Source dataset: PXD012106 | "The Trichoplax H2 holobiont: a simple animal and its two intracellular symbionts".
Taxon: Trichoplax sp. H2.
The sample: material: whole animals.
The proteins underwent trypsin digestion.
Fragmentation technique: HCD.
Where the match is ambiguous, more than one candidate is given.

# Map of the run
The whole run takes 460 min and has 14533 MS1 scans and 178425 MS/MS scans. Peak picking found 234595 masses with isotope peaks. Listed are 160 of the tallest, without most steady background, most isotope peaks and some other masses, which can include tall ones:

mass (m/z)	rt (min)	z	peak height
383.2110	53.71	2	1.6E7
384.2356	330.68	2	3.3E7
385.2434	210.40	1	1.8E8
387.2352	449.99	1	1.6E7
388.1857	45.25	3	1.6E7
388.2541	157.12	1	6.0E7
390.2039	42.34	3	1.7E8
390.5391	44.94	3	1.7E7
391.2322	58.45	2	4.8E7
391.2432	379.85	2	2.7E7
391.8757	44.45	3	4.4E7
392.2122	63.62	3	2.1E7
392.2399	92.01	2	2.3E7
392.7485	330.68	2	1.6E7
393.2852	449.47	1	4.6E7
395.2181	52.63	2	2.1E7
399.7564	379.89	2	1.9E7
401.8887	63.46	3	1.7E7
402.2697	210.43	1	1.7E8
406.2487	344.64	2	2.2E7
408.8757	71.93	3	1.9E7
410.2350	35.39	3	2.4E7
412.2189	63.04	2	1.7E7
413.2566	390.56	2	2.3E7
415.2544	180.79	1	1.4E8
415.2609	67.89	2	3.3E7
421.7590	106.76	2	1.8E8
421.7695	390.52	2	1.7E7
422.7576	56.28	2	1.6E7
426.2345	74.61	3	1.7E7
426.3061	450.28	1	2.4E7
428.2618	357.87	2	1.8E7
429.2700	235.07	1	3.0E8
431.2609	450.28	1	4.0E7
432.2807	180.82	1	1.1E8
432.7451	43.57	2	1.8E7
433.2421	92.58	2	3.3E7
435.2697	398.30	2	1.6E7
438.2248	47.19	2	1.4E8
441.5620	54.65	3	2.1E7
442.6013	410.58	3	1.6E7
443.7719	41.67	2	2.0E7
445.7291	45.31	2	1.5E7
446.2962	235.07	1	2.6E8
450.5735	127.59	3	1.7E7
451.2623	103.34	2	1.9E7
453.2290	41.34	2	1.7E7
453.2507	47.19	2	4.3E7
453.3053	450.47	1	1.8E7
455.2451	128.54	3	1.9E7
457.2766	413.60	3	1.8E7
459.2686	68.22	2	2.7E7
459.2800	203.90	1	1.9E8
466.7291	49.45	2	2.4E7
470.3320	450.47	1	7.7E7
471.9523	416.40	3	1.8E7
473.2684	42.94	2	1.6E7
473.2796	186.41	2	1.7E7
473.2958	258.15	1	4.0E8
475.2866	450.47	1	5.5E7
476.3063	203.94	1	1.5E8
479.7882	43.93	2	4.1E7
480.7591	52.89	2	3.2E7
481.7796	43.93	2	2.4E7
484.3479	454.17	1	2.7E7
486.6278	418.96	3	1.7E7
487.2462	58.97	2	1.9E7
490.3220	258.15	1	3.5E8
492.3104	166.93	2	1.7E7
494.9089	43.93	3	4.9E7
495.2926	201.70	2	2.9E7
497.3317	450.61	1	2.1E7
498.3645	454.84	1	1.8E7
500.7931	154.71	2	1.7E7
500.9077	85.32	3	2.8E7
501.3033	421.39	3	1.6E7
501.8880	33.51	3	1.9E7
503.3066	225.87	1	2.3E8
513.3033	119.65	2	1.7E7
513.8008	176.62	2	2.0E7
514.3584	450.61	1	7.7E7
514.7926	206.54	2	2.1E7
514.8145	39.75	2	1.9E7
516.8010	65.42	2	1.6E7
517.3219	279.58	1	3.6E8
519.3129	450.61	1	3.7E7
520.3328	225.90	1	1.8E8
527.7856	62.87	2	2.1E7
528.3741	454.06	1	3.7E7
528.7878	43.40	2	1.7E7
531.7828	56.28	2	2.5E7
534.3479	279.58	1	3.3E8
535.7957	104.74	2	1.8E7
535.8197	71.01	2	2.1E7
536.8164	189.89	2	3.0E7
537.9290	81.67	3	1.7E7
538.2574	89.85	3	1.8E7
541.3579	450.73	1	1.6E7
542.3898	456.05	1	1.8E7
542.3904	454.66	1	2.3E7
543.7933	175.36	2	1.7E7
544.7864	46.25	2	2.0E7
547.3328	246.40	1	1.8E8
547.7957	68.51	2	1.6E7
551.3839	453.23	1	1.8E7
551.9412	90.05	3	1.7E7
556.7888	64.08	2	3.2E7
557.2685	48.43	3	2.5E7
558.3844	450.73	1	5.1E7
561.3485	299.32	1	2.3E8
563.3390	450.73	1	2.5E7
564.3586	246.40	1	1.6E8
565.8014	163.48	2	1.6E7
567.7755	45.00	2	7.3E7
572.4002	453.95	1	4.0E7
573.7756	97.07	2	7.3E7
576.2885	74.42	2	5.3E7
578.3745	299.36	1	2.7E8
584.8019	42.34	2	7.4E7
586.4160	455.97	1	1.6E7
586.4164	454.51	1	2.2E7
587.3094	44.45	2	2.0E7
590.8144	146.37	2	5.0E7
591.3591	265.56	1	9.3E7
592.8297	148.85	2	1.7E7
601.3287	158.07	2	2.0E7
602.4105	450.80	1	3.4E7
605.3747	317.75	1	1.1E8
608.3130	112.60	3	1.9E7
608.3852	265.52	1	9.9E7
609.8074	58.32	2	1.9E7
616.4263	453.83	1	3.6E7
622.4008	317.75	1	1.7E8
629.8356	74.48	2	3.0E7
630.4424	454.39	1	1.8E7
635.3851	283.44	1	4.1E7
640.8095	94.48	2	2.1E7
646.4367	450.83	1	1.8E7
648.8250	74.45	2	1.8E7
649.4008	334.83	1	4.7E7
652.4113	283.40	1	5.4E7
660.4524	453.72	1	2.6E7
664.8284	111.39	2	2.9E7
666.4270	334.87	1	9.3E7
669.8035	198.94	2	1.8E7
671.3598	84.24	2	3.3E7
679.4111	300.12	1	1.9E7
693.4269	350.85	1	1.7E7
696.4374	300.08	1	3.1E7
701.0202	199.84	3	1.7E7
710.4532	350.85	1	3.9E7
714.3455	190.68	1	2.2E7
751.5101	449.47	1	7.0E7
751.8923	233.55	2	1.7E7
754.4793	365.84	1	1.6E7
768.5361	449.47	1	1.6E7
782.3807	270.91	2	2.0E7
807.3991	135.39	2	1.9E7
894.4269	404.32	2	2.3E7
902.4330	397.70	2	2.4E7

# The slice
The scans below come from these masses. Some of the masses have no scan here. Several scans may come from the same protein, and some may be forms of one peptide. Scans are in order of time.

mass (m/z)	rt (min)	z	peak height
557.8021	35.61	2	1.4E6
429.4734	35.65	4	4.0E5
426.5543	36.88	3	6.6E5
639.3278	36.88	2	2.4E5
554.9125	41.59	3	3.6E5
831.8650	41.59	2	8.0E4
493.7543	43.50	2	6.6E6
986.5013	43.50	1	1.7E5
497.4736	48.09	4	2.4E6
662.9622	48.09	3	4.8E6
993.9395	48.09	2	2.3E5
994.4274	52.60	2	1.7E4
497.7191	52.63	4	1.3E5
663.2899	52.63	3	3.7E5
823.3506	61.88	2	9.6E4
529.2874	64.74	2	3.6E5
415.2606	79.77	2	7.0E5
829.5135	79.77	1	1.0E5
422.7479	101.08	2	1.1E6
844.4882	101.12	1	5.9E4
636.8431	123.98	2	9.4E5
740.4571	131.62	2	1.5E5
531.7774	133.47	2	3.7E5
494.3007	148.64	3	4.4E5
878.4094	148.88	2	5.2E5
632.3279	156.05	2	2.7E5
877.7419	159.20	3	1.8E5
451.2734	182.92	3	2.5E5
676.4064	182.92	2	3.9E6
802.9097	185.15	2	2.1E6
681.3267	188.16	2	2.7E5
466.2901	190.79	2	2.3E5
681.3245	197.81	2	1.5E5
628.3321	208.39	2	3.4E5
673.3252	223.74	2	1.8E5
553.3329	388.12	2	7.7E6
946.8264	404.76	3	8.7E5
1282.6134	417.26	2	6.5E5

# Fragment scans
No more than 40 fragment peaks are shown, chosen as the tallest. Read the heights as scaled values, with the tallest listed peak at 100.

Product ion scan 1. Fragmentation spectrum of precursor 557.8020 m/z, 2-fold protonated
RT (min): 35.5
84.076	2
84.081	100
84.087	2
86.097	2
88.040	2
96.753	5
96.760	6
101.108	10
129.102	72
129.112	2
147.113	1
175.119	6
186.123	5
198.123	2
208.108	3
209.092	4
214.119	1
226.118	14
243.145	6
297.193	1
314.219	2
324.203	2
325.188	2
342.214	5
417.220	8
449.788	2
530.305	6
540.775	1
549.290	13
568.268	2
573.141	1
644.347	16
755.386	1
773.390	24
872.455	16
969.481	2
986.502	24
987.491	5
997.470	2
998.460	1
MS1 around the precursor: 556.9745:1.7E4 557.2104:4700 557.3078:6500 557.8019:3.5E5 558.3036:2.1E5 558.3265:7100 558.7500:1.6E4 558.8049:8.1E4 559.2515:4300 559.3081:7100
Matched peaks:
* 84.081 = imm K-NH3
* 986.502 = y8
* 773.390 = y6
* 872.455 = y7
* 644.347 = y5
* 226.118 = b2-NH3
* 549.290 = parent-NH3++
* 101.108 = a1
* 417.220 = y3
* 243.145 = b2
* 175.119 = y1
* 530.305 = y4
* 186.123 = NV-CO internal
* 342.214 = b3
* 314.219 = a3
* 129.112 = imm R
* 324.203 = b3-H2O
* 325.188 = b3-NH3
* 568.268 = b5-NH3
* 86.097 = imm L/I
* 969.481 = y8-NH3
* 214.119 = NV internal
* 755.386 = y6-H2O
Proposed sequence: KNVENINQR (99%)
Protein: Large ribosomal subunit protein eL30 (TRIADDRAFT_64110, B3S295, Trichoplax adhaerens)

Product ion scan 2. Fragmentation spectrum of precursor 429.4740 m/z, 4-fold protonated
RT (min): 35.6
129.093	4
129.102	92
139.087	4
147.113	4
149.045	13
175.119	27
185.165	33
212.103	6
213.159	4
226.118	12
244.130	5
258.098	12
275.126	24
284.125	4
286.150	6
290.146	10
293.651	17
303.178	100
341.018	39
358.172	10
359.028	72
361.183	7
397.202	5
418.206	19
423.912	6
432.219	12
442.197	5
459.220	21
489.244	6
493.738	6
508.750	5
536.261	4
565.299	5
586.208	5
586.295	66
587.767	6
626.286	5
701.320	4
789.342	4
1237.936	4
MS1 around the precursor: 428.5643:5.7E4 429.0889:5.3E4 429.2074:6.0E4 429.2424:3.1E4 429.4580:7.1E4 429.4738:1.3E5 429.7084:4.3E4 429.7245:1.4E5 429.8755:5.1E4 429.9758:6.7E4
Matched peaks: -
Proposed sequence: unidentified

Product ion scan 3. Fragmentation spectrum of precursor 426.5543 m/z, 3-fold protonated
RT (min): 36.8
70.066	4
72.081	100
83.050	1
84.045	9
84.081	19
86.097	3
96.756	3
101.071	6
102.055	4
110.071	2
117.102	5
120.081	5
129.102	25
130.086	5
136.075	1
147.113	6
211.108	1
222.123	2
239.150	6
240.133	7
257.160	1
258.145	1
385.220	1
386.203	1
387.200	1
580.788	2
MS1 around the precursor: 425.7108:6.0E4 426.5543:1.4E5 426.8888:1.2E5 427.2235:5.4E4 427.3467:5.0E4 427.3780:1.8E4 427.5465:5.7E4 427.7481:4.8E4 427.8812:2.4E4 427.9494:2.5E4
Matched peaks:
* 72.081 = imm V
* 129.102 = y1-H2O
* 84.081 = imm K-NH3
* 84.045 = imm E-H2O
* 147.113 = y1
* 101.071 = imm Q
* 120.081 = imm F
* 130.086 = y1-NH3
* 102.055 = imm E
* 580.788 = y9-H2O++
* 258.145 = y2-NH3
* 386.203 = y3-NH3
* 385.220 = y3-H2O
* 257.160 = y2-H2O
* 211.108 = b2-NH3
Proposed sequence: VQKFDEQQQK (60%)
Protein: GOLD domain-containing protein (TRIADDRAFT_38009, B3S308, Trichoplax adhaerens), if the peptide is right

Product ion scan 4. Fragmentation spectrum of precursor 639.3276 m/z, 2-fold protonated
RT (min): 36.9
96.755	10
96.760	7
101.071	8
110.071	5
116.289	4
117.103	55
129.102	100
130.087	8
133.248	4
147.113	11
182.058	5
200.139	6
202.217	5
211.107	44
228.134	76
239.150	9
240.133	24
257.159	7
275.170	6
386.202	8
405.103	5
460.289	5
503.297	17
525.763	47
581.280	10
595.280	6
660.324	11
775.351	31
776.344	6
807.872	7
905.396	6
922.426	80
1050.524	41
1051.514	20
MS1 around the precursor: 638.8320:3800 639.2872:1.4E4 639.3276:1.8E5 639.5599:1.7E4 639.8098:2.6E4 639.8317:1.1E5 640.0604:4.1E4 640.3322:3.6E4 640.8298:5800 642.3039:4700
Matched peaks:
* 129.102 = y1-H2O
* 922.426 = y7
* 228.134 = b2
* 525.763 = y8++
* 211.107 = b2-NH3
* 1050.524 = y8
* 775.351 = y6
* 503.297 = b4
* 660.324 = y5
* 147.113 = y1
* 581.280 = y9-NH3++
* 130.087 = y1-NH3
* 101.071 = imm Q
* 386.202 = y3-NH3
* 257.159 = y2-H2O
* 905.396 = y7-NH3
* 200.139 = a2
* 275.170 = y2
Proposed sequence: VQKFDEQQQK (99%)
Protein: GOLD domain-containing protein (TRIADDRAFT_38009, B3S308, Trichoplax adhaerens)

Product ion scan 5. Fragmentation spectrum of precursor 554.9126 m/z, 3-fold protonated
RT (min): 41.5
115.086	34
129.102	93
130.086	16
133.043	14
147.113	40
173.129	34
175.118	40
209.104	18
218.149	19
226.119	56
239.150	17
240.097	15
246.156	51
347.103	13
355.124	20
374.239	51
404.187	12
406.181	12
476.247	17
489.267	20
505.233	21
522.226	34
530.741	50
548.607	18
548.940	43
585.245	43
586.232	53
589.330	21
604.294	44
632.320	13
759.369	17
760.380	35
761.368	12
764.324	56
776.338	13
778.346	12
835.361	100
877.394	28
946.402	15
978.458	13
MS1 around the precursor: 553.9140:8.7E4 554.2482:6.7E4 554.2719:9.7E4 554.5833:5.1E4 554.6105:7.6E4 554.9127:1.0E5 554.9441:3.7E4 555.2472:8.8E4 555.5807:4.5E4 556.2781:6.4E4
Matched peaks:
* 835.361 = y8
* 129.102 = y1-H2O
* 764.324 = y7
* 226.119 = PQ internal
* 586.232 = b5-NH3
* 374.239 = y4
* 530.741 = y10++
* 604.294 = y6
* 585.245 = b5-H2O
* 147.113 = y1
* 522.226 = y10-NH3++
* 489.267 = y5
* 218.149 = y2
* 239.150 = b2-H2O
* 130.086 = y1-NH3
* 946.402 = y9-NH3
* 133.043 = imm C(cam)
* 347.103 = DC[Carbamidomethyl]A internal
Proposed sequence: QKDC[Carbamidomethyl]APQAC[Carbamidomethyl]DDGVAK (99%)
Protein: Retinol dehydrogenase 13 (TRIADDRAFT_19476, B3RKN3, Trichoplax adhaerens)

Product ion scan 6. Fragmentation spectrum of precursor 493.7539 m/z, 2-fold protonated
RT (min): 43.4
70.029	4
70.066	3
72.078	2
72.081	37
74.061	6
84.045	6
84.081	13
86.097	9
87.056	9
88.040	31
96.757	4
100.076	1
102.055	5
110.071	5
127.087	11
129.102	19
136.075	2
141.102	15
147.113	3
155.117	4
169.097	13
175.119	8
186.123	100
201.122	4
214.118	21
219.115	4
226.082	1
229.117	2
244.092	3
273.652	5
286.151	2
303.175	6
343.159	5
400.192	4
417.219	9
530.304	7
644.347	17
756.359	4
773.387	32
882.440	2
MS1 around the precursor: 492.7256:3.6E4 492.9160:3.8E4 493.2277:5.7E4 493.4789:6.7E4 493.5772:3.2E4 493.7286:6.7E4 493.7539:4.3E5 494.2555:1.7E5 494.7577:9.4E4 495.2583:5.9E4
Relative to scan 1, this peptide measures about 128.10 Da lighter. Shared peaks include that scan's y1, y3, y4, y5 and y6. Shifted by that mass: scan 1's b3 to 214.118 (b2 here).
Matched peaks:
* 186.123 = a2
* 72.081 = imm V
* 773.387 = y6
* 214.118 = b2
* 644.347 = y5
* 86.097 = imm L/I
* 417.219 = y3
* 87.056 = a1
* 175.119 = y1
* 530.304 = y4
* 303.175 = y2
* 84.045 = imm E-H2O
* 343.159 = b3
* 102.055 = imm E
* 756.359 = y6-NH3
* 400.192 = y3-NH3
* 201.122 = VE-CO internal
* 244.092 = EN internal
* 286.151 = y2-NH3
* 229.117 = VE internal
* 226.082 = EN-H2O internal
Proposed sequence: NVENINQR (99%)
Protein: Large ribosomal subunit protein eL30 (TRIADDRAFT_64110, B3S295, Trichoplax adhaerens)

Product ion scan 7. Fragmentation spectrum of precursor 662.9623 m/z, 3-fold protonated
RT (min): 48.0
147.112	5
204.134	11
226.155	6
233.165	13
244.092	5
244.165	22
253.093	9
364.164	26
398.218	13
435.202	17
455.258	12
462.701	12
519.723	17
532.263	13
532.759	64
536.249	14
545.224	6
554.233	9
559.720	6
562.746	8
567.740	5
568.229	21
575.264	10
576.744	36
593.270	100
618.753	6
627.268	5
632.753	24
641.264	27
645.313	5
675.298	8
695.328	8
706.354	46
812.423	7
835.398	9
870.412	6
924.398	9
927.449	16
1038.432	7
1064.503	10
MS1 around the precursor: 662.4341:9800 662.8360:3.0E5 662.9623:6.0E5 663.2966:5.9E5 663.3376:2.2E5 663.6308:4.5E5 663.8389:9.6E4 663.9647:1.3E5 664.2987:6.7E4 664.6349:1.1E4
Matched peaks:
* 593.270 = y6
* 706.354 = y7
* 576.744 = b11++
* 641.264 = b12++
* 364.164 = y3
* 632.753 = b12-NH3++
* 568.229 = b11-NH3++
* 435.202 = y4
* 519.723 = b10++
* 536.249 = y5
* 532.263 = b5
* 462.701 = b9++
* 204.134 = y2
* 575.264 = y6-H2O
* 835.398 = y8
* 924.398 = b9
* 695.328 = b6
* 1038.432 = b10
* 147.112 = y1
* 567.740 = b11-H2O++
* 244.092 = NE internal
Proposed sequence: TGVHHYGGDNNELGTAC[Carbamidomethyl]GK (99%)
Protein: Large ribosomal subunit protein eL30 (TRIADDRAFT_64110, B3S295, Trichoplax adhaerens)
Likely co-fragmented peptide: FIHDQTQPNPK [z=2] - y2 244.165, b3 398.218, y4 455.258, y7 812.423, b7 870.412, y8 927.449

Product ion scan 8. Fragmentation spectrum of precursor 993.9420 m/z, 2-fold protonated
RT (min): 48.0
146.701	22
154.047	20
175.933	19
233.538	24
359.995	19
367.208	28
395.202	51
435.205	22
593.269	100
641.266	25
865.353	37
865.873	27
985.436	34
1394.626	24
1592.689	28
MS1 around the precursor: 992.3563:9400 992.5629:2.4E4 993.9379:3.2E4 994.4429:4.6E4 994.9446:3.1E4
The same neutral mass as scan 7, in a different charge state and at about the same time. Recurring here: that scan's b12++, y4 and y6.
Matched peaks:
* 593.269 = y6
* 395.202 = b4
* 985.436 = parent-NH3++
* 1592.689 = y15
* 367.208 = a4
* 641.266 = b12++
* 1394.626 = b13
* 435.205 = y4
Proposed sequence: TGVHHYGGDNNELGTAC[Carbamidomethyl]GK (60%)
Protein: Large ribosomal subunit protein eL30 (TRIADDRAFT_64110, B3S295, Trichoplax adhaerens), if the peptide is right

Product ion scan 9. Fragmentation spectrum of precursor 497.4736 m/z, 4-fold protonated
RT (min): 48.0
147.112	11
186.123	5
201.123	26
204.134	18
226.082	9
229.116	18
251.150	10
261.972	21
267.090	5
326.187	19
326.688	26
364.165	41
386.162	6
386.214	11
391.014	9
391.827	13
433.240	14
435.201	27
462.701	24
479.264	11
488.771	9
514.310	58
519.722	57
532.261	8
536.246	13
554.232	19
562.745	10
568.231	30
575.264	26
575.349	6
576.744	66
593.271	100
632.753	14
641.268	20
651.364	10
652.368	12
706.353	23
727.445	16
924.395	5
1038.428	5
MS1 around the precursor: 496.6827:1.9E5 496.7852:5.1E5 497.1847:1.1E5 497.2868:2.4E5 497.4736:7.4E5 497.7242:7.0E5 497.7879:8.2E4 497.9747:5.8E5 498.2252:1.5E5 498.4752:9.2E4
Same neutral mass as scan 7, in a different charge state and at about the same time. The peaks in common include that scan's b12++, y1, y2, y3, y4, y5, y6 and y7.
Matched peaks:
* 593.271 = y6
* 576.744 = b11++
* 519.722 = b10++
* 364.165 = y3
* 568.231 = b11-NH3++
* 435.201 = y4
* 575.264 = y6-H2O
* 462.701 = b9++
* 706.353 = y7
* 641.268 = b12++
* 204.134 = y2
* 632.753 = b12-NH3++
* 536.246 = y5
* 147.112 = y1
* 532.261 = b5
* 924.395 = b9
* 186.123 = y2-H2O
* 1038.428 = b10
Proposed sequence: TGVHHYGGDNNELGTAC[Carbamidomethyl]GK (99%)
Protein: Large ribosomal subunit protein eL30 (TRIADDRAFT_64110, B3S295, Trichoplax adhaerens)

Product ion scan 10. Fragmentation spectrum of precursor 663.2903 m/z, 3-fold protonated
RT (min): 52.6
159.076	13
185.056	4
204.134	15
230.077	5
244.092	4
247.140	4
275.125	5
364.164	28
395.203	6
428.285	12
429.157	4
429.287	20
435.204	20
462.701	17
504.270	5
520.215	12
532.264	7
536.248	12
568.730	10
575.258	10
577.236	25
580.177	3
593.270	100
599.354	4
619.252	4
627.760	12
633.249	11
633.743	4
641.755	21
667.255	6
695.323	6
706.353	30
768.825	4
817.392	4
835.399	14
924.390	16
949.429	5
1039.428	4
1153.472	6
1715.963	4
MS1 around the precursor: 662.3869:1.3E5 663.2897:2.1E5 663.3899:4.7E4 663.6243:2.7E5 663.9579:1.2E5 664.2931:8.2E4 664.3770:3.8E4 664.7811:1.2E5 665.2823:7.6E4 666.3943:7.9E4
Compared with scan 9, this peptide measures about 0.98 Da heavier. The peaks in common include that scan's b9, b9++, y2, y3, y4, y5, y6 and y7. Shifted by that mass, divided by the ion's charge: that scan's b10 to 1039.428, b10++ to 520.215, b11++ to 577.236, b12++ to 641.755.
Matched peaks:
* 593.270 = y6
* 706.353 = y7
* 364.164 = y3
* 577.236 = b11++
* 641.755 = b12++
* 435.204 = y4
* 462.701 = b9++
* 924.390 = b9
* 204.134 = y2
* 835.399 = y8
* 159.076 = b2
* 520.215 = b10++
* 536.248 = y5
* 633.249 = b12-NH3++
* 575.258 = y6-H2O
* 532.264 = b5
* 695.323 = b6
* 395.203 = b4
* 1153.472 = b11
* 275.125 = HH internal
* 230.077 = N[Deamidated]N internal
* 949.429 = y9
* 504.270 = a5
* 817.392 = y8-H2O
* 1039.428 = b10
* 244.092 = NE internal
* 768.825 = b15-NH3++
Proposed sequence: TGVHHYGGDN[Deamidated]NELGTAC[Carbamidomethyl]GK (98%)
Protein: Large ribosomal subunit protein eL30 (TRIADDRAFT_64110, B3S295, Trichoplax adhaerens)

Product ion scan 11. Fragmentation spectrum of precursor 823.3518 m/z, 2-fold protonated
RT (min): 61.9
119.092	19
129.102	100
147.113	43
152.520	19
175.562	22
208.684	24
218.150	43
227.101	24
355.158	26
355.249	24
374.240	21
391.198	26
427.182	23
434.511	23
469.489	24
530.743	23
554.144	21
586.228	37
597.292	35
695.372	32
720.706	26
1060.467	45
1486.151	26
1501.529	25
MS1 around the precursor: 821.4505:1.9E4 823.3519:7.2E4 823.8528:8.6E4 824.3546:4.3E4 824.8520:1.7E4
Against scan 5, the neutral mass is about 17.03 Da lighter. The peaks in common include scan 5's y1, y2, y4 and y10++.
Matched peaks:
* 129.102 = y1-H2O
* 1060.467 = y10
* 147.113 = y1
* 218.150 = y2
* 586.228 = b5
* 355.158 = b3
* 530.743 = y10++
* 374.240 = y4
Proposed sequence: [Gln->pyro-Glu]-QKDC[Carbamidomethyl]APQAC[Carbamidomethyl]DDGVAK (90%)
Protein: Retinol dehydrogenase 13 (TRIADDRAFT_19476, B3RKN3, Trichoplax adhaerens)

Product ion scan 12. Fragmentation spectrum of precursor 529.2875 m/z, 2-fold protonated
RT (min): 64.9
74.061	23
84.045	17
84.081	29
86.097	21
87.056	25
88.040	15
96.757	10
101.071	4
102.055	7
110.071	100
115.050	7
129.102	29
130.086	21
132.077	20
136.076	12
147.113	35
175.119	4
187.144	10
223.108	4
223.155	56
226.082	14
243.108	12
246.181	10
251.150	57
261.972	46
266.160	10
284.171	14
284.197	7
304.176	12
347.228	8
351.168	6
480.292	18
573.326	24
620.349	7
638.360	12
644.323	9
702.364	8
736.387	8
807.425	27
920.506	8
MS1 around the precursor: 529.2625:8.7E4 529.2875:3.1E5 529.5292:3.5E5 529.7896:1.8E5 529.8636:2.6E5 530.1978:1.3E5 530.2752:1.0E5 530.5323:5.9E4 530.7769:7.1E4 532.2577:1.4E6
Matched peaks:
* 110.071 = imm H
* 251.150 = b2
* 223.155 = a2
* 147.113 = y1
* 84.081 = imm K-NH3
* 129.102 = y1-H2O
* 807.425 = y7
* 573.326 = y5
* 74.061 = imm T
* 86.097 = imm L/I
* 130.086 = y1-NH3
* 84.045 = imm E-H2O
* 136.076 = imm Y
* 304.176 = b3-H2O
* 246.181 = y2
* 920.506 = y8
* 736.387 = y6
* 347.228 = y3
* 102.055 = imm E
Proposed sequence: HLAYPETVK (99%)
Protein: tRNA-binding domain-containing protein (TRIADDRAFT_56472, B3RY85, Trichoplax adhaerens)

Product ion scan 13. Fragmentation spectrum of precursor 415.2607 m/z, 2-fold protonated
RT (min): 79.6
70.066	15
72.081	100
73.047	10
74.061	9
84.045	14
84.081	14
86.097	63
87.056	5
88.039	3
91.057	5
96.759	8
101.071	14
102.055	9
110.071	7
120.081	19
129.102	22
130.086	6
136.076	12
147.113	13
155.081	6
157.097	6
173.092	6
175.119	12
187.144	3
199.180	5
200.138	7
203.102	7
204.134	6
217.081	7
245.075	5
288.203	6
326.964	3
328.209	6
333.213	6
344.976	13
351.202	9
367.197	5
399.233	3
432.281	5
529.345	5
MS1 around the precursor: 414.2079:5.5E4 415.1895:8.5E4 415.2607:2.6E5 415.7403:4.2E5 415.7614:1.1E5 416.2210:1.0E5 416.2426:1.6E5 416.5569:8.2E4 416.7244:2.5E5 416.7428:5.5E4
Matched peaks:
* 72.081 = imm V
* 86.097 = imm L/I
* 129.102 = a2
* 84.081 = imm K-NH3
* 101.071 = imm Q
* 84.045 = imm Q-NH3
* 147.113 = y1
* 333.213 = y3
* 157.097 = b2
* 130.086 = y1-NH3
* 328.209 = y6-H2O++
* 432.281 = y4
Proposed sequence: VGQIVSVK (99%)
Protein: tRNA-binding domain-containing protein (TRIADDRAFT_56472, B3RY85, Trichoplax adhaerens)

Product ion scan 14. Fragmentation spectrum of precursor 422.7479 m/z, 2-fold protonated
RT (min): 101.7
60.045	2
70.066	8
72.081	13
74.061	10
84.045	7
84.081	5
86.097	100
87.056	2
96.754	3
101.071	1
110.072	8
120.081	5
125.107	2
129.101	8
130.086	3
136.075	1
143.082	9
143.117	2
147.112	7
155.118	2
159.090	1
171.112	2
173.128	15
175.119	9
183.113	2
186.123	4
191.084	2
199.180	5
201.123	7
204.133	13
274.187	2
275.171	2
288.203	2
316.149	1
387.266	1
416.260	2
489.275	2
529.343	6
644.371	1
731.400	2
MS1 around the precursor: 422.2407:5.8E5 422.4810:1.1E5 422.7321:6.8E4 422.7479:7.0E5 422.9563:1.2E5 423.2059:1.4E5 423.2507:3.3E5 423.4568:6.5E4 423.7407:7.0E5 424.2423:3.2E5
Matched peaks:
* 86.097 = imm L/I
* 173.128 = a2
* 175.119 = y1
* 84.045 = imm Q-NH3
* 201.123 = b2
* 529.343 = y4
* 60.045 = imm S
* 288.203 = y2
* 416.260 = y3
* 183.113 = b2-H2O
* 731.400 = y6
* 101.071 = imm Q
* 644.371 = y5
* 316.149 = b3
Proposed sequence: LSDLQIR (90%)
Protein: GOLD domain-containing protein (TRIADDRAFT_38009, B3S308, Trichoplax adhaerens)

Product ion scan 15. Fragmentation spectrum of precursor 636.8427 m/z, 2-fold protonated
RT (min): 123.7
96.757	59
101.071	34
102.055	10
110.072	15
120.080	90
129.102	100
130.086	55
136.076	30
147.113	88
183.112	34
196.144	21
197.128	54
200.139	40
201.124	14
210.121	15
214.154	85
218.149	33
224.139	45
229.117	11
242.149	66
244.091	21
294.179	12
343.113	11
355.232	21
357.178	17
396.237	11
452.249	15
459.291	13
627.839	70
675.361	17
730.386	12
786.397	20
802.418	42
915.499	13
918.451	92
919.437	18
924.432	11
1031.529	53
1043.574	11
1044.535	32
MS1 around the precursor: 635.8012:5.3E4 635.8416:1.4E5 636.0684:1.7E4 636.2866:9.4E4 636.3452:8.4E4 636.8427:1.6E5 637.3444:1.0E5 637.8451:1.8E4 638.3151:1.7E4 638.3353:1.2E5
Matched peaks:
* 129.102 = y1-H2O
* 918.451 = y8
* 147.113 = y1
* 214.154 = a2
* 627.839 = parent-H2O++
* 242.149 = b2
* 130.086 = y1-NH3
* 1031.529 = y9
* 224.139 = b2-H2O
* 200.139 = y2-H2O
* 101.071 = a1
* 218.149 = y2
* 355.232 = b3
* 244.091 = DQ internal
* 786.397 = y7-NH3
* 357.178 = IDQ internal
* 675.361 = y6
* 452.249 = b4-H2O
* 201.124 = y2-NH3
* 459.291 = y4
* 924.432 = b8-H2O
* 229.117 = ID internal
Proposed sequence: QLIDQTDQIAK (99%)
Protein: GOLD domain-containing protein (TRIADDRAFT_38009, B3S308, Trichoplax adhaerens)

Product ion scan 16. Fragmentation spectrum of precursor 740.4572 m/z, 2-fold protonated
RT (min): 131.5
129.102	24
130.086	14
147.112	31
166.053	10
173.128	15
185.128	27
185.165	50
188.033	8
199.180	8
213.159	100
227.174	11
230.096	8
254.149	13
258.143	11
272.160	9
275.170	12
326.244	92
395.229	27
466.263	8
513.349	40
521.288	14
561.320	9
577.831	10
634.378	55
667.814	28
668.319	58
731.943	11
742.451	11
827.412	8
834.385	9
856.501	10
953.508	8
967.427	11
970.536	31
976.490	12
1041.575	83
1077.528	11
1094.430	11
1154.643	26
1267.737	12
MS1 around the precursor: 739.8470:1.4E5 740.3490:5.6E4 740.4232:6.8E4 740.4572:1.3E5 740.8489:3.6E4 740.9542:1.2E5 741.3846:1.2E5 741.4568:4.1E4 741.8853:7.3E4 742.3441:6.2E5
Matched peaks:
* 213.159 = b2
* 326.244 = b3
* 1041.575 = y9
* 634.378 = y11++
* 185.165 = a2
* 513.349 = y4
* 970.536 = y8
* 147.112 = y1
* 185.128 = IA internal
* 1154.643 = y10
* 129.102 = y1-H2O
* 521.288 = y9++
* 130.086 = y1-NH3
* 1267.737 = y11
* 731.943 = parent-NH3++
* 742.451 = y6
* 227.174 = LI internal
* 856.501 = y7
* 577.831 = y10++
* 199.180 = LI-CO internal
* 953.508 = y8-NH3
Proposed sequence: LVLIANNTQPIRK (99%)
Protein: Large ribosomal subunit protein eL30 (TRIADDRAFT_64110, B3S295, Trichoplax adhaerens)

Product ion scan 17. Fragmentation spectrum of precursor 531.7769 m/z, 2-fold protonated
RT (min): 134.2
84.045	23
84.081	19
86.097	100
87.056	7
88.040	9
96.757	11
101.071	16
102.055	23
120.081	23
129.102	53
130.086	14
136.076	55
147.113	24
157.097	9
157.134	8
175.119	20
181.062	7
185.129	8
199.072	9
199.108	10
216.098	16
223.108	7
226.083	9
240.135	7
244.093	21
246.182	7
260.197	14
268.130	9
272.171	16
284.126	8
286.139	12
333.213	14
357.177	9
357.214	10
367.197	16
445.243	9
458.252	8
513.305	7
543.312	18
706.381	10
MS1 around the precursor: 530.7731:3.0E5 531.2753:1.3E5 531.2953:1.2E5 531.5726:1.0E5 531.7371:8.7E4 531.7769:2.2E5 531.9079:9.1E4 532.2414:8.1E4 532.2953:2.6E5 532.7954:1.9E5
Matched peaks:
* 86.097 = imm L/I
* 136.076 = imm Y
* 129.102 = y1-H2O
* 147.113 = y1
* 102.055 = imm E
* 84.045 = imm E-H2O
* 244.093 = b2
* 84.081 = imm K-NH3
* 543.312 = y5
* 216.098 = a2
* 260.197 = y2
* 130.086 = y1-NH3
* 357.214 = y3-H2O
* 706.381 = y6
* 357.177 = b3
* 445.243 = LYPA internal
* 88.040 = imm D
* 226.083 = b2-H2O
* 284.126 = PAD internal
* 87.056 = a1
Proposed sequence: NELYPADLK (99%)
Protein: tRNA-binding domain-containing protein (TRIADDRAFT_56472, B3RY85, Trichoplax adhaerens)

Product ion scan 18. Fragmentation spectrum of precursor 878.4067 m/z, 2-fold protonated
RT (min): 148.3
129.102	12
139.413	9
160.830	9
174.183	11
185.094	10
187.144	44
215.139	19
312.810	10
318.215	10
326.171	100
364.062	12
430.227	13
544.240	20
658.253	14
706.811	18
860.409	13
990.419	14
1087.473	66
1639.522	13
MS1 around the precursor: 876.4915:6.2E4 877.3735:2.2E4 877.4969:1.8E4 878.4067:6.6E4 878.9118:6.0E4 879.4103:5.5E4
Matched peaks:
* 326.171 = b3-H2O
* 1087.473 = y10
* 187.144 = a2
* 544.240 = y10++
* 215.139 = b2
* 658.253 = PPSSC[Carbamidomethyl]E internal
* 990.419 = y9
* 430.227 = y4
* 129.102 = y1-H2O
* 185.094 = PS internal
Proposed sequence: TIEPLDPPSSC[Carbamidomethyl]EPGEK (90%)
Protein: tRNA-binding domain-containing protein (TRIADDRAFT_56472, B3RY85, Trichoplax adhaerens)

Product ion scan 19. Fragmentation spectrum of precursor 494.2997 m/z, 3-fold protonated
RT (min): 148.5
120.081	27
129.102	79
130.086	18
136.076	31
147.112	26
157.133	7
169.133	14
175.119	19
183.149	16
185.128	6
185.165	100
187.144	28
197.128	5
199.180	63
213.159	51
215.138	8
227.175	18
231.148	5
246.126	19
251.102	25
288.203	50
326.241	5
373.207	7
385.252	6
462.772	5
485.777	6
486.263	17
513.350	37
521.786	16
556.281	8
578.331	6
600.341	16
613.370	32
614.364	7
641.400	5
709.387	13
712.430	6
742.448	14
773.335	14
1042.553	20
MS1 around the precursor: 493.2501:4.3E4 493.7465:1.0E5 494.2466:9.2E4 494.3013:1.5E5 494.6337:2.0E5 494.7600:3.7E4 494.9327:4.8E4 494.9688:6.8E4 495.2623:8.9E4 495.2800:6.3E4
Matched peaks:
* 185.165 = a2
* 129.102 = y1-H2O
* 213.159 = b2
* 513.350 = y4
* 147.112 = y1
* 1042.553 = y9
* 130.086 = y1-NH3
* 486.263 = y8++
* 521.786 = y9++
* 742.448 = y6
* 578.331 = y10++
* 326.241 = b3
* 641.400 = y5
Proposed sequence: LVLIAN[Deamidated]NTQPIRK (50%); alternatively LVLIANN[Deamidated]TQPIRK (50%)
Protein: Large ribosomal subunit protein eL30 (TRIADDRAFT_64110, B3S295, Trichoplax adhaerens)

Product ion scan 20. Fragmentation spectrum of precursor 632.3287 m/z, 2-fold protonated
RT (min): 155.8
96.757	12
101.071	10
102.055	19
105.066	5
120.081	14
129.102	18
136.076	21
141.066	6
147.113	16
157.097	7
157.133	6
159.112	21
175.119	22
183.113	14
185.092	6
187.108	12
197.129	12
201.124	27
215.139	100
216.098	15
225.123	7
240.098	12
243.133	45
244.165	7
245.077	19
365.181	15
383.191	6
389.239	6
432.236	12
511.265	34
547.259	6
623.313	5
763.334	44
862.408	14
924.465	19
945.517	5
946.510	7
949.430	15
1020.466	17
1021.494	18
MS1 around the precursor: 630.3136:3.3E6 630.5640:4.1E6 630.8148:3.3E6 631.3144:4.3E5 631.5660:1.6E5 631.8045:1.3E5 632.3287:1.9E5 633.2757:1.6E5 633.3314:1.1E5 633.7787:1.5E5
Matched peaks:
* 215.139 = a2
* 243.133 = b2
* 511.265 = y9++
* 136.076 = imm Y
* 102.055 = imm E
* 924.465 = y8
* 129.102 = y1-H2O
* 147.113 = y1
* 225.123 = b2-H2O
* 389.239 = y3
Proposed sequence: IEPSDAYVLEK (90%)
Protein: N-terminal methionine N(alpha)-acetyltransferase NatE (TRIADDRAFT_23961, B3RW80, Trichoplax adhaerens)

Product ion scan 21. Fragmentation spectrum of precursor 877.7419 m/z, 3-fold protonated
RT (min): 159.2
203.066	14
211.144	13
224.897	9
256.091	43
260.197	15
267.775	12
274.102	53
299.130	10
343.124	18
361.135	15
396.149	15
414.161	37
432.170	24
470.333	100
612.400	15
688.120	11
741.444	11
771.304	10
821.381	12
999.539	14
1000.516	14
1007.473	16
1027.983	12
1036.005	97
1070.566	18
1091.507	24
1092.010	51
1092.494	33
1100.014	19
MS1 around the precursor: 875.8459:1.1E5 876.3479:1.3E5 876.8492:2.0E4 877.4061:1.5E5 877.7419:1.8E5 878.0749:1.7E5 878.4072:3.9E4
Matched peaks: -
Proposed sequence: no peptide assigned

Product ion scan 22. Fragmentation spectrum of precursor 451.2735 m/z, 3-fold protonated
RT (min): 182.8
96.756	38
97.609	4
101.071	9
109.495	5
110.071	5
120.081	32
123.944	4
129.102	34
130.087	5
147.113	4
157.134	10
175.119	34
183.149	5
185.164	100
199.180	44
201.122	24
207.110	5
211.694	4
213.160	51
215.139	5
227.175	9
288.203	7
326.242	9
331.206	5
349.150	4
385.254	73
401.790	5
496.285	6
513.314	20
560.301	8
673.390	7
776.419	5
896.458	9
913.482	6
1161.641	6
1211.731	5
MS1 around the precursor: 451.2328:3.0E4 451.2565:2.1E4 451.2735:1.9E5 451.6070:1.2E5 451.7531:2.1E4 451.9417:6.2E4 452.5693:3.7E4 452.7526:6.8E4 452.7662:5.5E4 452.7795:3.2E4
Compared with scan 16, the neutral mass is about 128.10 Da lighter. Recurring here: that scan's b2 and b3. Moved by the same mass: scan 16's y4 to 385.254 (y3 here), y9 to 913.482 (y8 here).
Matched peaks:
* 185.164 = a2
* 385.254 = y3
* 213.160 = b2
* 199.180 = LI-CO internal
* 175.119 = y1
* 513.314 = y4
* 326.242 = b3
* 227.175 = LI internal
* 896.458 = y8-NH3
* 101.071 = imm Q
* 288.203 = y2
* 913.482 = y8
* 496.285 = y4-NH3
Proposed sequence: LVLIANNTQPIR (99%)
Protein: Large ribosomal subunit protein eL30 (TRIADDRAFT_64110, B3S295, Trichoplax adhaerens)

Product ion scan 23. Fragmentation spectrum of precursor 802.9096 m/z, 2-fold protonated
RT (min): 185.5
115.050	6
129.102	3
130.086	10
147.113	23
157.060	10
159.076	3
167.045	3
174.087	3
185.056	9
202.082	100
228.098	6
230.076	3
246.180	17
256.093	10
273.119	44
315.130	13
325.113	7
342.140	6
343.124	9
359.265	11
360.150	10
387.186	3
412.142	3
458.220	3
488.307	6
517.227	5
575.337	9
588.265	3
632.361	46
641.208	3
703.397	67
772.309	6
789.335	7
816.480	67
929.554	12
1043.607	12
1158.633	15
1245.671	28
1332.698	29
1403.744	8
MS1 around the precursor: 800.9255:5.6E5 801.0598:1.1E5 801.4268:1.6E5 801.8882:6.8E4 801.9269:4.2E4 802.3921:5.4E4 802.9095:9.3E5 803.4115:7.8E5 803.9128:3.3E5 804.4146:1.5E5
Matched peaks:
* 202.082 = b2
* 816.480 = y8
* 703.397 = y7
* 632.361 = y6
* 273.119 = b3
* 1332.698 = y13
* 1245.671 = y12
* 147.113 = y1
* 246.180 = y2
* 1158.633 = y11
* 1043.607 = y10
* 359.265 = y3
* 360.150 = b4
* 256.093 = b3-NH3
* 130.086 = y1-NH3
* 185.056 = b2-NH3
* 343.124 = b4-NH3
* 575.337 = y5
* 1403.744 = y14
* 789.335 = b8
* 772.309 = b8-NH3
* 488.307 = y4
* 342.140 = b4-H2O
* 174.087 = a2
* 129.102 = y1-H2O
* 387.186 = GSEL internal
* 230.076 = DN internal
* 159.076 = AS internal
Proposed sequence: SNASSDNLLAGSELVK (75%)

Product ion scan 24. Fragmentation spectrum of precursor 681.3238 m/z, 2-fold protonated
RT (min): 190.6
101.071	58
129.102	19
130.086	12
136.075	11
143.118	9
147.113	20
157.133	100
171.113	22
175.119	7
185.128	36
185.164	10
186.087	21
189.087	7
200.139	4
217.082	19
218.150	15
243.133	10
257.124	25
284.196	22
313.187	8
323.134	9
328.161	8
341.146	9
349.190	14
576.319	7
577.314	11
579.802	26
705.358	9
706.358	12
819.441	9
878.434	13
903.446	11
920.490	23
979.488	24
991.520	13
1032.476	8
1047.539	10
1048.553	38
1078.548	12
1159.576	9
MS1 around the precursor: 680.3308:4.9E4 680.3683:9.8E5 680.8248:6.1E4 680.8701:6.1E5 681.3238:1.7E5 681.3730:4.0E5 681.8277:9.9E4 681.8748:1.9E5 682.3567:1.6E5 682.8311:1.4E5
Matched peaks:
* 217.082 = b2
* 903.446 = y7
* 577.314 = y5
* 136.075 = imm Y
* 1032.476 = y8
* 189.087 = a2
* 175.119 = y1
Proposed sequence: SEIEYYAM[Oxidation]LAR (90%)
Protein: Large ribosomal subunit protein eL30 (TRIADDRAFT_64110, B3S295, Trichoplax adhaerens)
Likely co-fragmented peptide: AIQGATLENIMAK [z=2] - y1 147.113, b2 185.128, y2 218.150, b3 313.187, y3 349.190, y5 576.319, y6 705.358

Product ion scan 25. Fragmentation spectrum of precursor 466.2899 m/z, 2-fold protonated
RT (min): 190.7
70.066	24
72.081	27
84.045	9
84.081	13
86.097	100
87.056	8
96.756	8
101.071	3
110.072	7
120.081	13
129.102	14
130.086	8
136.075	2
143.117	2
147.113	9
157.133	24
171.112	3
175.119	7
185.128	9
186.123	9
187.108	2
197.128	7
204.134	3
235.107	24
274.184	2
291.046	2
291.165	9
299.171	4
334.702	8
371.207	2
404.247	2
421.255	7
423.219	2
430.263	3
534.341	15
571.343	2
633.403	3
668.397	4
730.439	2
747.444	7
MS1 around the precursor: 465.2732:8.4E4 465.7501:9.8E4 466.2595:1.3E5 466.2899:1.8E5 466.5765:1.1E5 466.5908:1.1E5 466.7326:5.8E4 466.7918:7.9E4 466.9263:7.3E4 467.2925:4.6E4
Matched peaks:
* 86.097 = imm L/I
* 72.081 = imm V
* 157.133 = a2
* 534.341 = y4
* 120.081 = imm F
* 185.128 = b2
* 87.056 = imm N
* 747.444 = y6
* 175.119 = y1
* 421.255 = y3
* 299.171 = b3
* 633.403 = y5
* 274.184 = y2
Proposed sequence: LANVLFVR (99%)
Protein: Retinol dehydrogenase 13 (TRIADDRAFT_19476, B3RKN3, Trichoplax adhaerens)

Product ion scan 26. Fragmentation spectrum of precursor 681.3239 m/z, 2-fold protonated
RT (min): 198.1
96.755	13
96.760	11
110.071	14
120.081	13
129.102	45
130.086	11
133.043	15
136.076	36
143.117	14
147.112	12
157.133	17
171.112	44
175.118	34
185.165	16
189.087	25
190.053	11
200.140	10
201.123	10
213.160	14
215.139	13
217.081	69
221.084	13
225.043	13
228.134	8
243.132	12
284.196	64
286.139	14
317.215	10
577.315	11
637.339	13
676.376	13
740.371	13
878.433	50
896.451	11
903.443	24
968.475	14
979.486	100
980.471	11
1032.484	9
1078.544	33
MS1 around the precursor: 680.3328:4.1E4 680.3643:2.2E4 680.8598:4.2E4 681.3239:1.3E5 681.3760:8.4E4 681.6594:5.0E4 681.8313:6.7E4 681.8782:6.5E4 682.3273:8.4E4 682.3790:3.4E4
Same precursor as scan 24, but 8 min later. Shared peaks include that scan's b2, y1, y5, y7 and y8.
Matched peaks:
* 217.081 = b2
* 136.076 = imm Y
* 175.118 = y1
* 189.087 = a2
* 903.443 = y7
* 740.371 = y6
* 676.376 = y6-CH4SO
* 577.315 = y5
* 1032.484 = y8
Proposed sequence: SEIEYYAM[Oxidation]LAR (99%)
Protein: Large ribosomal subunit protein eL30 (TRIADDRAFT_64110, B3S295, Trichoplax adhaerens)

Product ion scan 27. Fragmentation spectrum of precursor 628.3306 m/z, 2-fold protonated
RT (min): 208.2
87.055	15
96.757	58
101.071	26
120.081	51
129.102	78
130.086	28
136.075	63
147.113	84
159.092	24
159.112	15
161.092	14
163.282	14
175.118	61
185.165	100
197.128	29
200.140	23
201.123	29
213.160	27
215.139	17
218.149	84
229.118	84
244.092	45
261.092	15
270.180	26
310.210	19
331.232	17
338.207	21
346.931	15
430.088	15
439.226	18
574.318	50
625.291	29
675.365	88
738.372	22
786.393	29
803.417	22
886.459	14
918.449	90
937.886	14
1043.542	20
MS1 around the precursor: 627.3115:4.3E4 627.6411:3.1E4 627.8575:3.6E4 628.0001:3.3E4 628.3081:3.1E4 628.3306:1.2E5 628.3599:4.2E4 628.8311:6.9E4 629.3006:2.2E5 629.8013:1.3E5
Against scan 15, this peptide measures about 17.02 Da lighter. Shared peaks include scan 15's y1, y2, y6 and y8. Shifted by that mass: that scan's b3 to 338.207.
Matched peaks:
* 918.449 = y8
* 675.365 = y6
* 147.113 = y1
* 218.149 = y2
* 129.102 = y1-H2O
* 574.318 = y5
* 201.123 = y2-NH3
* 197.128 = a2
* 786.393 = y7-NH3
* 130.086 = y1-NH3
* 101.071 = imm Q
* 200.140 = y2-H2O
* 803.417 = y7
* 338.207 = b3
* 310.210 = a3
* 331.232 = y3
Proposed sequence: [Gln->pyro-Glu]-QLIDQTDQIAK (99%)
Protein: GOLD domain-containing protein (TRIADDRAFT_38009, B3S308, Trichoplax adhaerens)

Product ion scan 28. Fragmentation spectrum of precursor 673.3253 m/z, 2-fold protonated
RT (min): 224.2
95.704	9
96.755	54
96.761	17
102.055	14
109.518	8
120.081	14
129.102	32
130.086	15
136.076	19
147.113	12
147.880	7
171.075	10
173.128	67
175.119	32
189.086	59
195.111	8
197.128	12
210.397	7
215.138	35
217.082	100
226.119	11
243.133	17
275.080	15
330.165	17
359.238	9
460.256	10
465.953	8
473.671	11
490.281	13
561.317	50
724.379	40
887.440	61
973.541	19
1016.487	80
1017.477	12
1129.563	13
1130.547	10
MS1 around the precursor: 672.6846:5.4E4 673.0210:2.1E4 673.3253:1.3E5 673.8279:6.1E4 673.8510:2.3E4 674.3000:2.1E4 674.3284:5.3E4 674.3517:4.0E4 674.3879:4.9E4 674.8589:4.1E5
Against scan 24, this peptide measures about 16.00 Da lighter. Shared peaks include that scan's b2 and y1. Moved by the same mass: that scan's y5 to 561.317, y7 to 887.440, y8 to 1016.487.
Matched peaks:
* 217.082 = b2
* 1016.487 = y8
* 887.440 = y7
* 189.086 = a2
* 561.317 = y5
* 724.379 = y6
* 215.138 = EI-CO internal
* 175.119 = y1
* 136.076 = imm Y
* 330.165 = b3
* 243.133 = EI internal
* 102.055 = imm E
* 1129.563 = y9
* 490.281 = y4
* 359.238 = y3
Proposed sequence: SEIEYYAMLAR (99%)
Protein: Large ribosomal subunit protein eL30 (TRIADDRAFT_64110, B3S295, Trichoplax adhaerens)

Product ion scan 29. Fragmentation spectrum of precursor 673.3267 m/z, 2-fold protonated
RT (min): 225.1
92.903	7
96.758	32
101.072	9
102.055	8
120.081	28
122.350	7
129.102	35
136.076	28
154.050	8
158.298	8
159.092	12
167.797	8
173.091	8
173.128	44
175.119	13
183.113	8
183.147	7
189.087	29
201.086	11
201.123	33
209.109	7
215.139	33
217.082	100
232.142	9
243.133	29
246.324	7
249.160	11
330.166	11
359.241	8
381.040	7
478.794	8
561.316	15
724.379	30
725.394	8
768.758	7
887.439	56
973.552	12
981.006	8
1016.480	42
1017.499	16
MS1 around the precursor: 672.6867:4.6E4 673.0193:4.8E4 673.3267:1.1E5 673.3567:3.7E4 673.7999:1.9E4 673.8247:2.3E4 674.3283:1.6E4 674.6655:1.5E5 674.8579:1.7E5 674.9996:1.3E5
The same precursor as scan 28. Recurring here: scan 28's b2, b3, y1, y3, y5, y6, y7 and y8.
Matched peaks:
* 217.082 = b2
* 887.439 = y7
* 1016.480 = y8
* 215.139 = EI-CO internal
* 724.379 = y6
* 243.133 = EI internal
* 189.087 = a2
* 136.076 = imm Y
* 561.316 = y5
* 175.119 = y1
* 330.166 = b3
* 102.055 = imm E
* 359.241 = y3
Proposed sequence: SEIEYYAMLAR (99%)
Protein: Large ribosomal subunit protein eL30 (TRIADDRAFT_64110, B3S295, Trichoplax adhaerens)

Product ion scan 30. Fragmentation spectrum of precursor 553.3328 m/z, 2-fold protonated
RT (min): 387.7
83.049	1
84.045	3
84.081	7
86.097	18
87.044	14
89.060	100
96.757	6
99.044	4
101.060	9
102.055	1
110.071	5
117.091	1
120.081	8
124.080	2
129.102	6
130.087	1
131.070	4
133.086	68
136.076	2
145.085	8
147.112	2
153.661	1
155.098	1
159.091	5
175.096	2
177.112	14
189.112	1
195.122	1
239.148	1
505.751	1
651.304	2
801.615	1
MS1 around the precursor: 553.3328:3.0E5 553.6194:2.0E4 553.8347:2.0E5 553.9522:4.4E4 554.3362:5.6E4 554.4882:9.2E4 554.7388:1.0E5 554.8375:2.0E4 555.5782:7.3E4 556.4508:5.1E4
Matched peaks: -
Proposed sequence: no reliable match

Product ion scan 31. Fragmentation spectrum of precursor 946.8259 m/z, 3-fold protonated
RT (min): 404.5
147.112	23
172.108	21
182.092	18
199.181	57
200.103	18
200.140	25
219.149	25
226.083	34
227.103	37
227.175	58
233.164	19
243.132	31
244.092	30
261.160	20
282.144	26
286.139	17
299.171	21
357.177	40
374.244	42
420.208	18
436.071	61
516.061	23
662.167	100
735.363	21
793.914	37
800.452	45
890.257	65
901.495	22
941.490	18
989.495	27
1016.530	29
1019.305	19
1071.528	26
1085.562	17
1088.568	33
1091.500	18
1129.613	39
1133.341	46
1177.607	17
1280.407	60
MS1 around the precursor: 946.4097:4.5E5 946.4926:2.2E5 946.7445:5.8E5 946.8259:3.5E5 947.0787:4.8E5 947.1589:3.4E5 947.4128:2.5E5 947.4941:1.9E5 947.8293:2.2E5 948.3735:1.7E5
Matched peaks:
* 793.914 = y13++
* 282.144 = b3-NH3
* 147.112 = y1
* 172.108 = a2
* 299.171 = b3
* 735.363 = y6
* 200.103 = b2
* 182.092 = b2-H2O
* 1085.562 = y18++
* 1177.607 = y20++
Proposed sequence: QAVADALNQLLDPIRQELDNPEFTK (90%)
Protein: tRNA-binding domain-containing protein (TRIADDRAFT_56472, B3RY85, Trichoplax adhaerens)

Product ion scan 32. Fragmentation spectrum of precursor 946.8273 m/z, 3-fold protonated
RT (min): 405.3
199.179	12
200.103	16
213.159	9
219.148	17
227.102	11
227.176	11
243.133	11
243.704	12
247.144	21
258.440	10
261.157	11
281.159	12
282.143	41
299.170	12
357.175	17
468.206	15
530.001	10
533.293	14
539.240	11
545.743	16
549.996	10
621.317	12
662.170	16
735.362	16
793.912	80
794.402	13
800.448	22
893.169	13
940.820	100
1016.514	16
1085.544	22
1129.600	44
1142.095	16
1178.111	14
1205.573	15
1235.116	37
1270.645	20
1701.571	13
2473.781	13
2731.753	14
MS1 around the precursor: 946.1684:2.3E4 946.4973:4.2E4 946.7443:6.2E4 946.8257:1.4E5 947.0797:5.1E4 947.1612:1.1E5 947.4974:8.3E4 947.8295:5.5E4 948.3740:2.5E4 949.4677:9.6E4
The same precursor as scan 31. Recurring here: that scan's b2, b3, y6, y13++ and y18++.
Matched peaks:
* 940.820 = parent-H2O+++
* 793.912 = y13++
* 282.143 = b3-NH3
* 1235.116 = y21++
* 1085.544 = y18++
* 1270.645 = y22++
* 357.175 = AVAD internal
* 735.362 = y6
* 1142.095 = y19++
* 200.103 = b2
* 468.206 = b5-NH3
* 199.179 = LL-CO internal
* 621.317 = y5
* 281.159 = b3-H2O
* 299.170 = b3
* 243.133 = EL internal
* 227.102 = PE internal
* 227.176 = LL internal
* 539.240 = b6-NH3
Proposed sequence: QAVADALNQLLDPIRQELDNPEFTK (90%)
Protein: tRNA-binding domain-containing protein (TRIADDRAFT_56472, B3RY85, Trichoplax adhaerens)

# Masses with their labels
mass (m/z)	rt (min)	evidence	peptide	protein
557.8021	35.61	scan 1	KNVENINQR	Large ribosomal subunit protein eL30 (B3S295)
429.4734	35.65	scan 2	unknown	-
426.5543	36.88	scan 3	VQKFDEQQQK (uncertain)	GOLD domain-containing protein (B3S308), if the peptide is right
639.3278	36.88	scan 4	VQKFDEQQQK	GOLD domain-containing protein (B3S308)
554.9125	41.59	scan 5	QKDC[Carbamidomethyl]APQAC[Carbamidomethyl]DDGVAK	Retinol dehydrogenase 13 (B3RKN3)
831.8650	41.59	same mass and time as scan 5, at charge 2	QKDC[Carbamidomethyl]APQAC[Carbamidomethyl]DDGVAK	Retinol dehydrogenase 13 (B3RKN3)
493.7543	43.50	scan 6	NVENINQR	Large ribosomal subunit protein eL30 (B3S295)
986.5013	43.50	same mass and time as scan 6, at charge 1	NVENINQR	Large ribosomal subunit protein eL30 (B3S295)
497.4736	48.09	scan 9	TGVHHYGGDNNELGTAC[Carbamidomethyl]GK	Large ribosomal subunit protein eL30 (B3S295)
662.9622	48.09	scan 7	TGVHHYGGDNNELGTAC[Carbamidomethyl]GK	Large ribosomal subunit protein eL30 (B3S295)
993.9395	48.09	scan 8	TGVHHYGGDNNELGTAC[Carbamidomethyl]GK (uncertain)	Large ribosomal subunit protein eL30 (B3S295), if the peptide is right
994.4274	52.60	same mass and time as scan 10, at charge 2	TGVHHYGGDN[Deamidated]NELGTAC[Carbamidomethyl]GK	Large ribosomal subunit protein eL30 (B3S295)
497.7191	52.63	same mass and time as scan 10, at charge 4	TGVHHYGGDN[Deamidated]NELGTAC[Carbamidomethyl]GK	Large ribosomal subunit protein eL30 (B3S295)
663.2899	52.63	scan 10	TGVHHYGGDN[Deamidated]NELGTAC[Carbamidomethyl]GK	Large ribosomal subunit protein eL30 (B3S295)
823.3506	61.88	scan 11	[Gln->pyro-Glu]-QKDC[Carbamidomethyl]APQAC[Carbamidomethyl]DDGVAK	Retinol dehydrogenase 13 (B3RKN3)
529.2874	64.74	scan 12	HLAYPETVK	tRNA-binding domain-containing protein (B3RY85)
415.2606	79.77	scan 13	VGQIVSVK	tRNA-binding domain-containing protein (B3RY85)
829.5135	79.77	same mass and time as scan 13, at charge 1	VGQIVSVK	tRNA-binding domain-containing protein (B3RY85)
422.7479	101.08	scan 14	LSDLQIR	GOLD domain-containing protein (B3S308)
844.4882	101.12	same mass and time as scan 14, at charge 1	LSDLQIR	GOLD domain-containing protein (B3S308)
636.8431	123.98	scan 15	QLIDQTDQIAK	GOLD domain-containing protein (B3S308)
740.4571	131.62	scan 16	LVLIANNTQPIRK	Large ribosomal subunit protein eL30 (B3S295)
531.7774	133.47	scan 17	NELYPADLK	tRNA-binding domain-containing protein (B3RY85)
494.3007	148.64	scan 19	LVLIAN[Deamidated]NTQPIRK (site uncertain)	Large ribosomal subunit protein eL30 (B3S295)
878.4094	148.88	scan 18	TIEPLDPPSSC[Carbamidomethyl]EPGEK	tRNA-binding domain-containing protein (B3RY85)
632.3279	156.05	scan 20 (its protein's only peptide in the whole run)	IEPSDAYVLEK	N-terminal methionine N(alpha)-acetyltransferase NatE (B3RW80) (rests on one peptide)
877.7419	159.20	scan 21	unknown	-
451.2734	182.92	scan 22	LVLIANNTQPIR	Large ribosomal subunit protein eL30 (B3S295)
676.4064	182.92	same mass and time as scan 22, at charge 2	LVLIANNTQPIR	Large ribosomal subunit protein eL30 (B3S295)
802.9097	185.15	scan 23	SNASSDNLLAGSELVK (uncertain)	-
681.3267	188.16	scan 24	SEIEYYAM[Oxidation]LAR	Large ribosomal subunit protein eL30 (B3S295)
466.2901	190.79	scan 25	LANVLFVR	Retinol dehydrogenase 13 (B3RKN3)
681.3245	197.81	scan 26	SEIEYYAM[Oxidation]LAR	Large ribosomal subunit protein eL30 (B3S295)
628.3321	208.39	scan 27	[Gln->pyro-Glu]-QLIDQTDQIAK	GOLD domain-containing protein (B3S308)
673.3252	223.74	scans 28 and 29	SEIEYYAMLAR	Large ribosomal subunit protein eL30 (B3S295)
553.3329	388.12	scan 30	probably a PEG-type polymer or detergent, one of a series 44.026 Da apart in neutral mass	-
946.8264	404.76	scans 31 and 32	QAVADALNQLLDPIRQELDNPEFTK	tRNA-binding domain-containing protein (B3RY85)
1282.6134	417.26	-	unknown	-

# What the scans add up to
- Scans 1, 6, 7, 9, 10, 16, 19, 22, 24, 26, 28 and 29: 6 peptides of Large ribosomal subunit protein eL30 (TRIADDRAFT_64110, B3S295, Trichoplax adhaerens). These scans cover residues 9-17 and 45-87 of its 116 residues. Scan 8 may belong here too.
- Scans 4, 14, 15 and 27: 3 peptides of GOLD domain-containing protein (TRIADDRAFT_38009, B3S308, Trichoplax adhaerens). These scans cover residues 42-51, 136-142 and 145-155 of its 210 residues. Scan 3 may belong here too.
- Scans 5, 11 and 25: 2 peptides of Retinol dehydrogenase 13 (TRIADDRAFT_19476, B3RKN3, Trichoplax adhaerens). These scans cover residues 204-211 and 292-306 of its 323 residues.
- Scans 12, 13, 17, 18, 31 and 32: 5 peptides of tRNA-binding domain-containing protein (TRIADDRAFT_56472, B3RY85, Trichoplax adhaerens). These scans cover residues 220-253, 256-264, 288-295 and 366-381 of its 450 residues.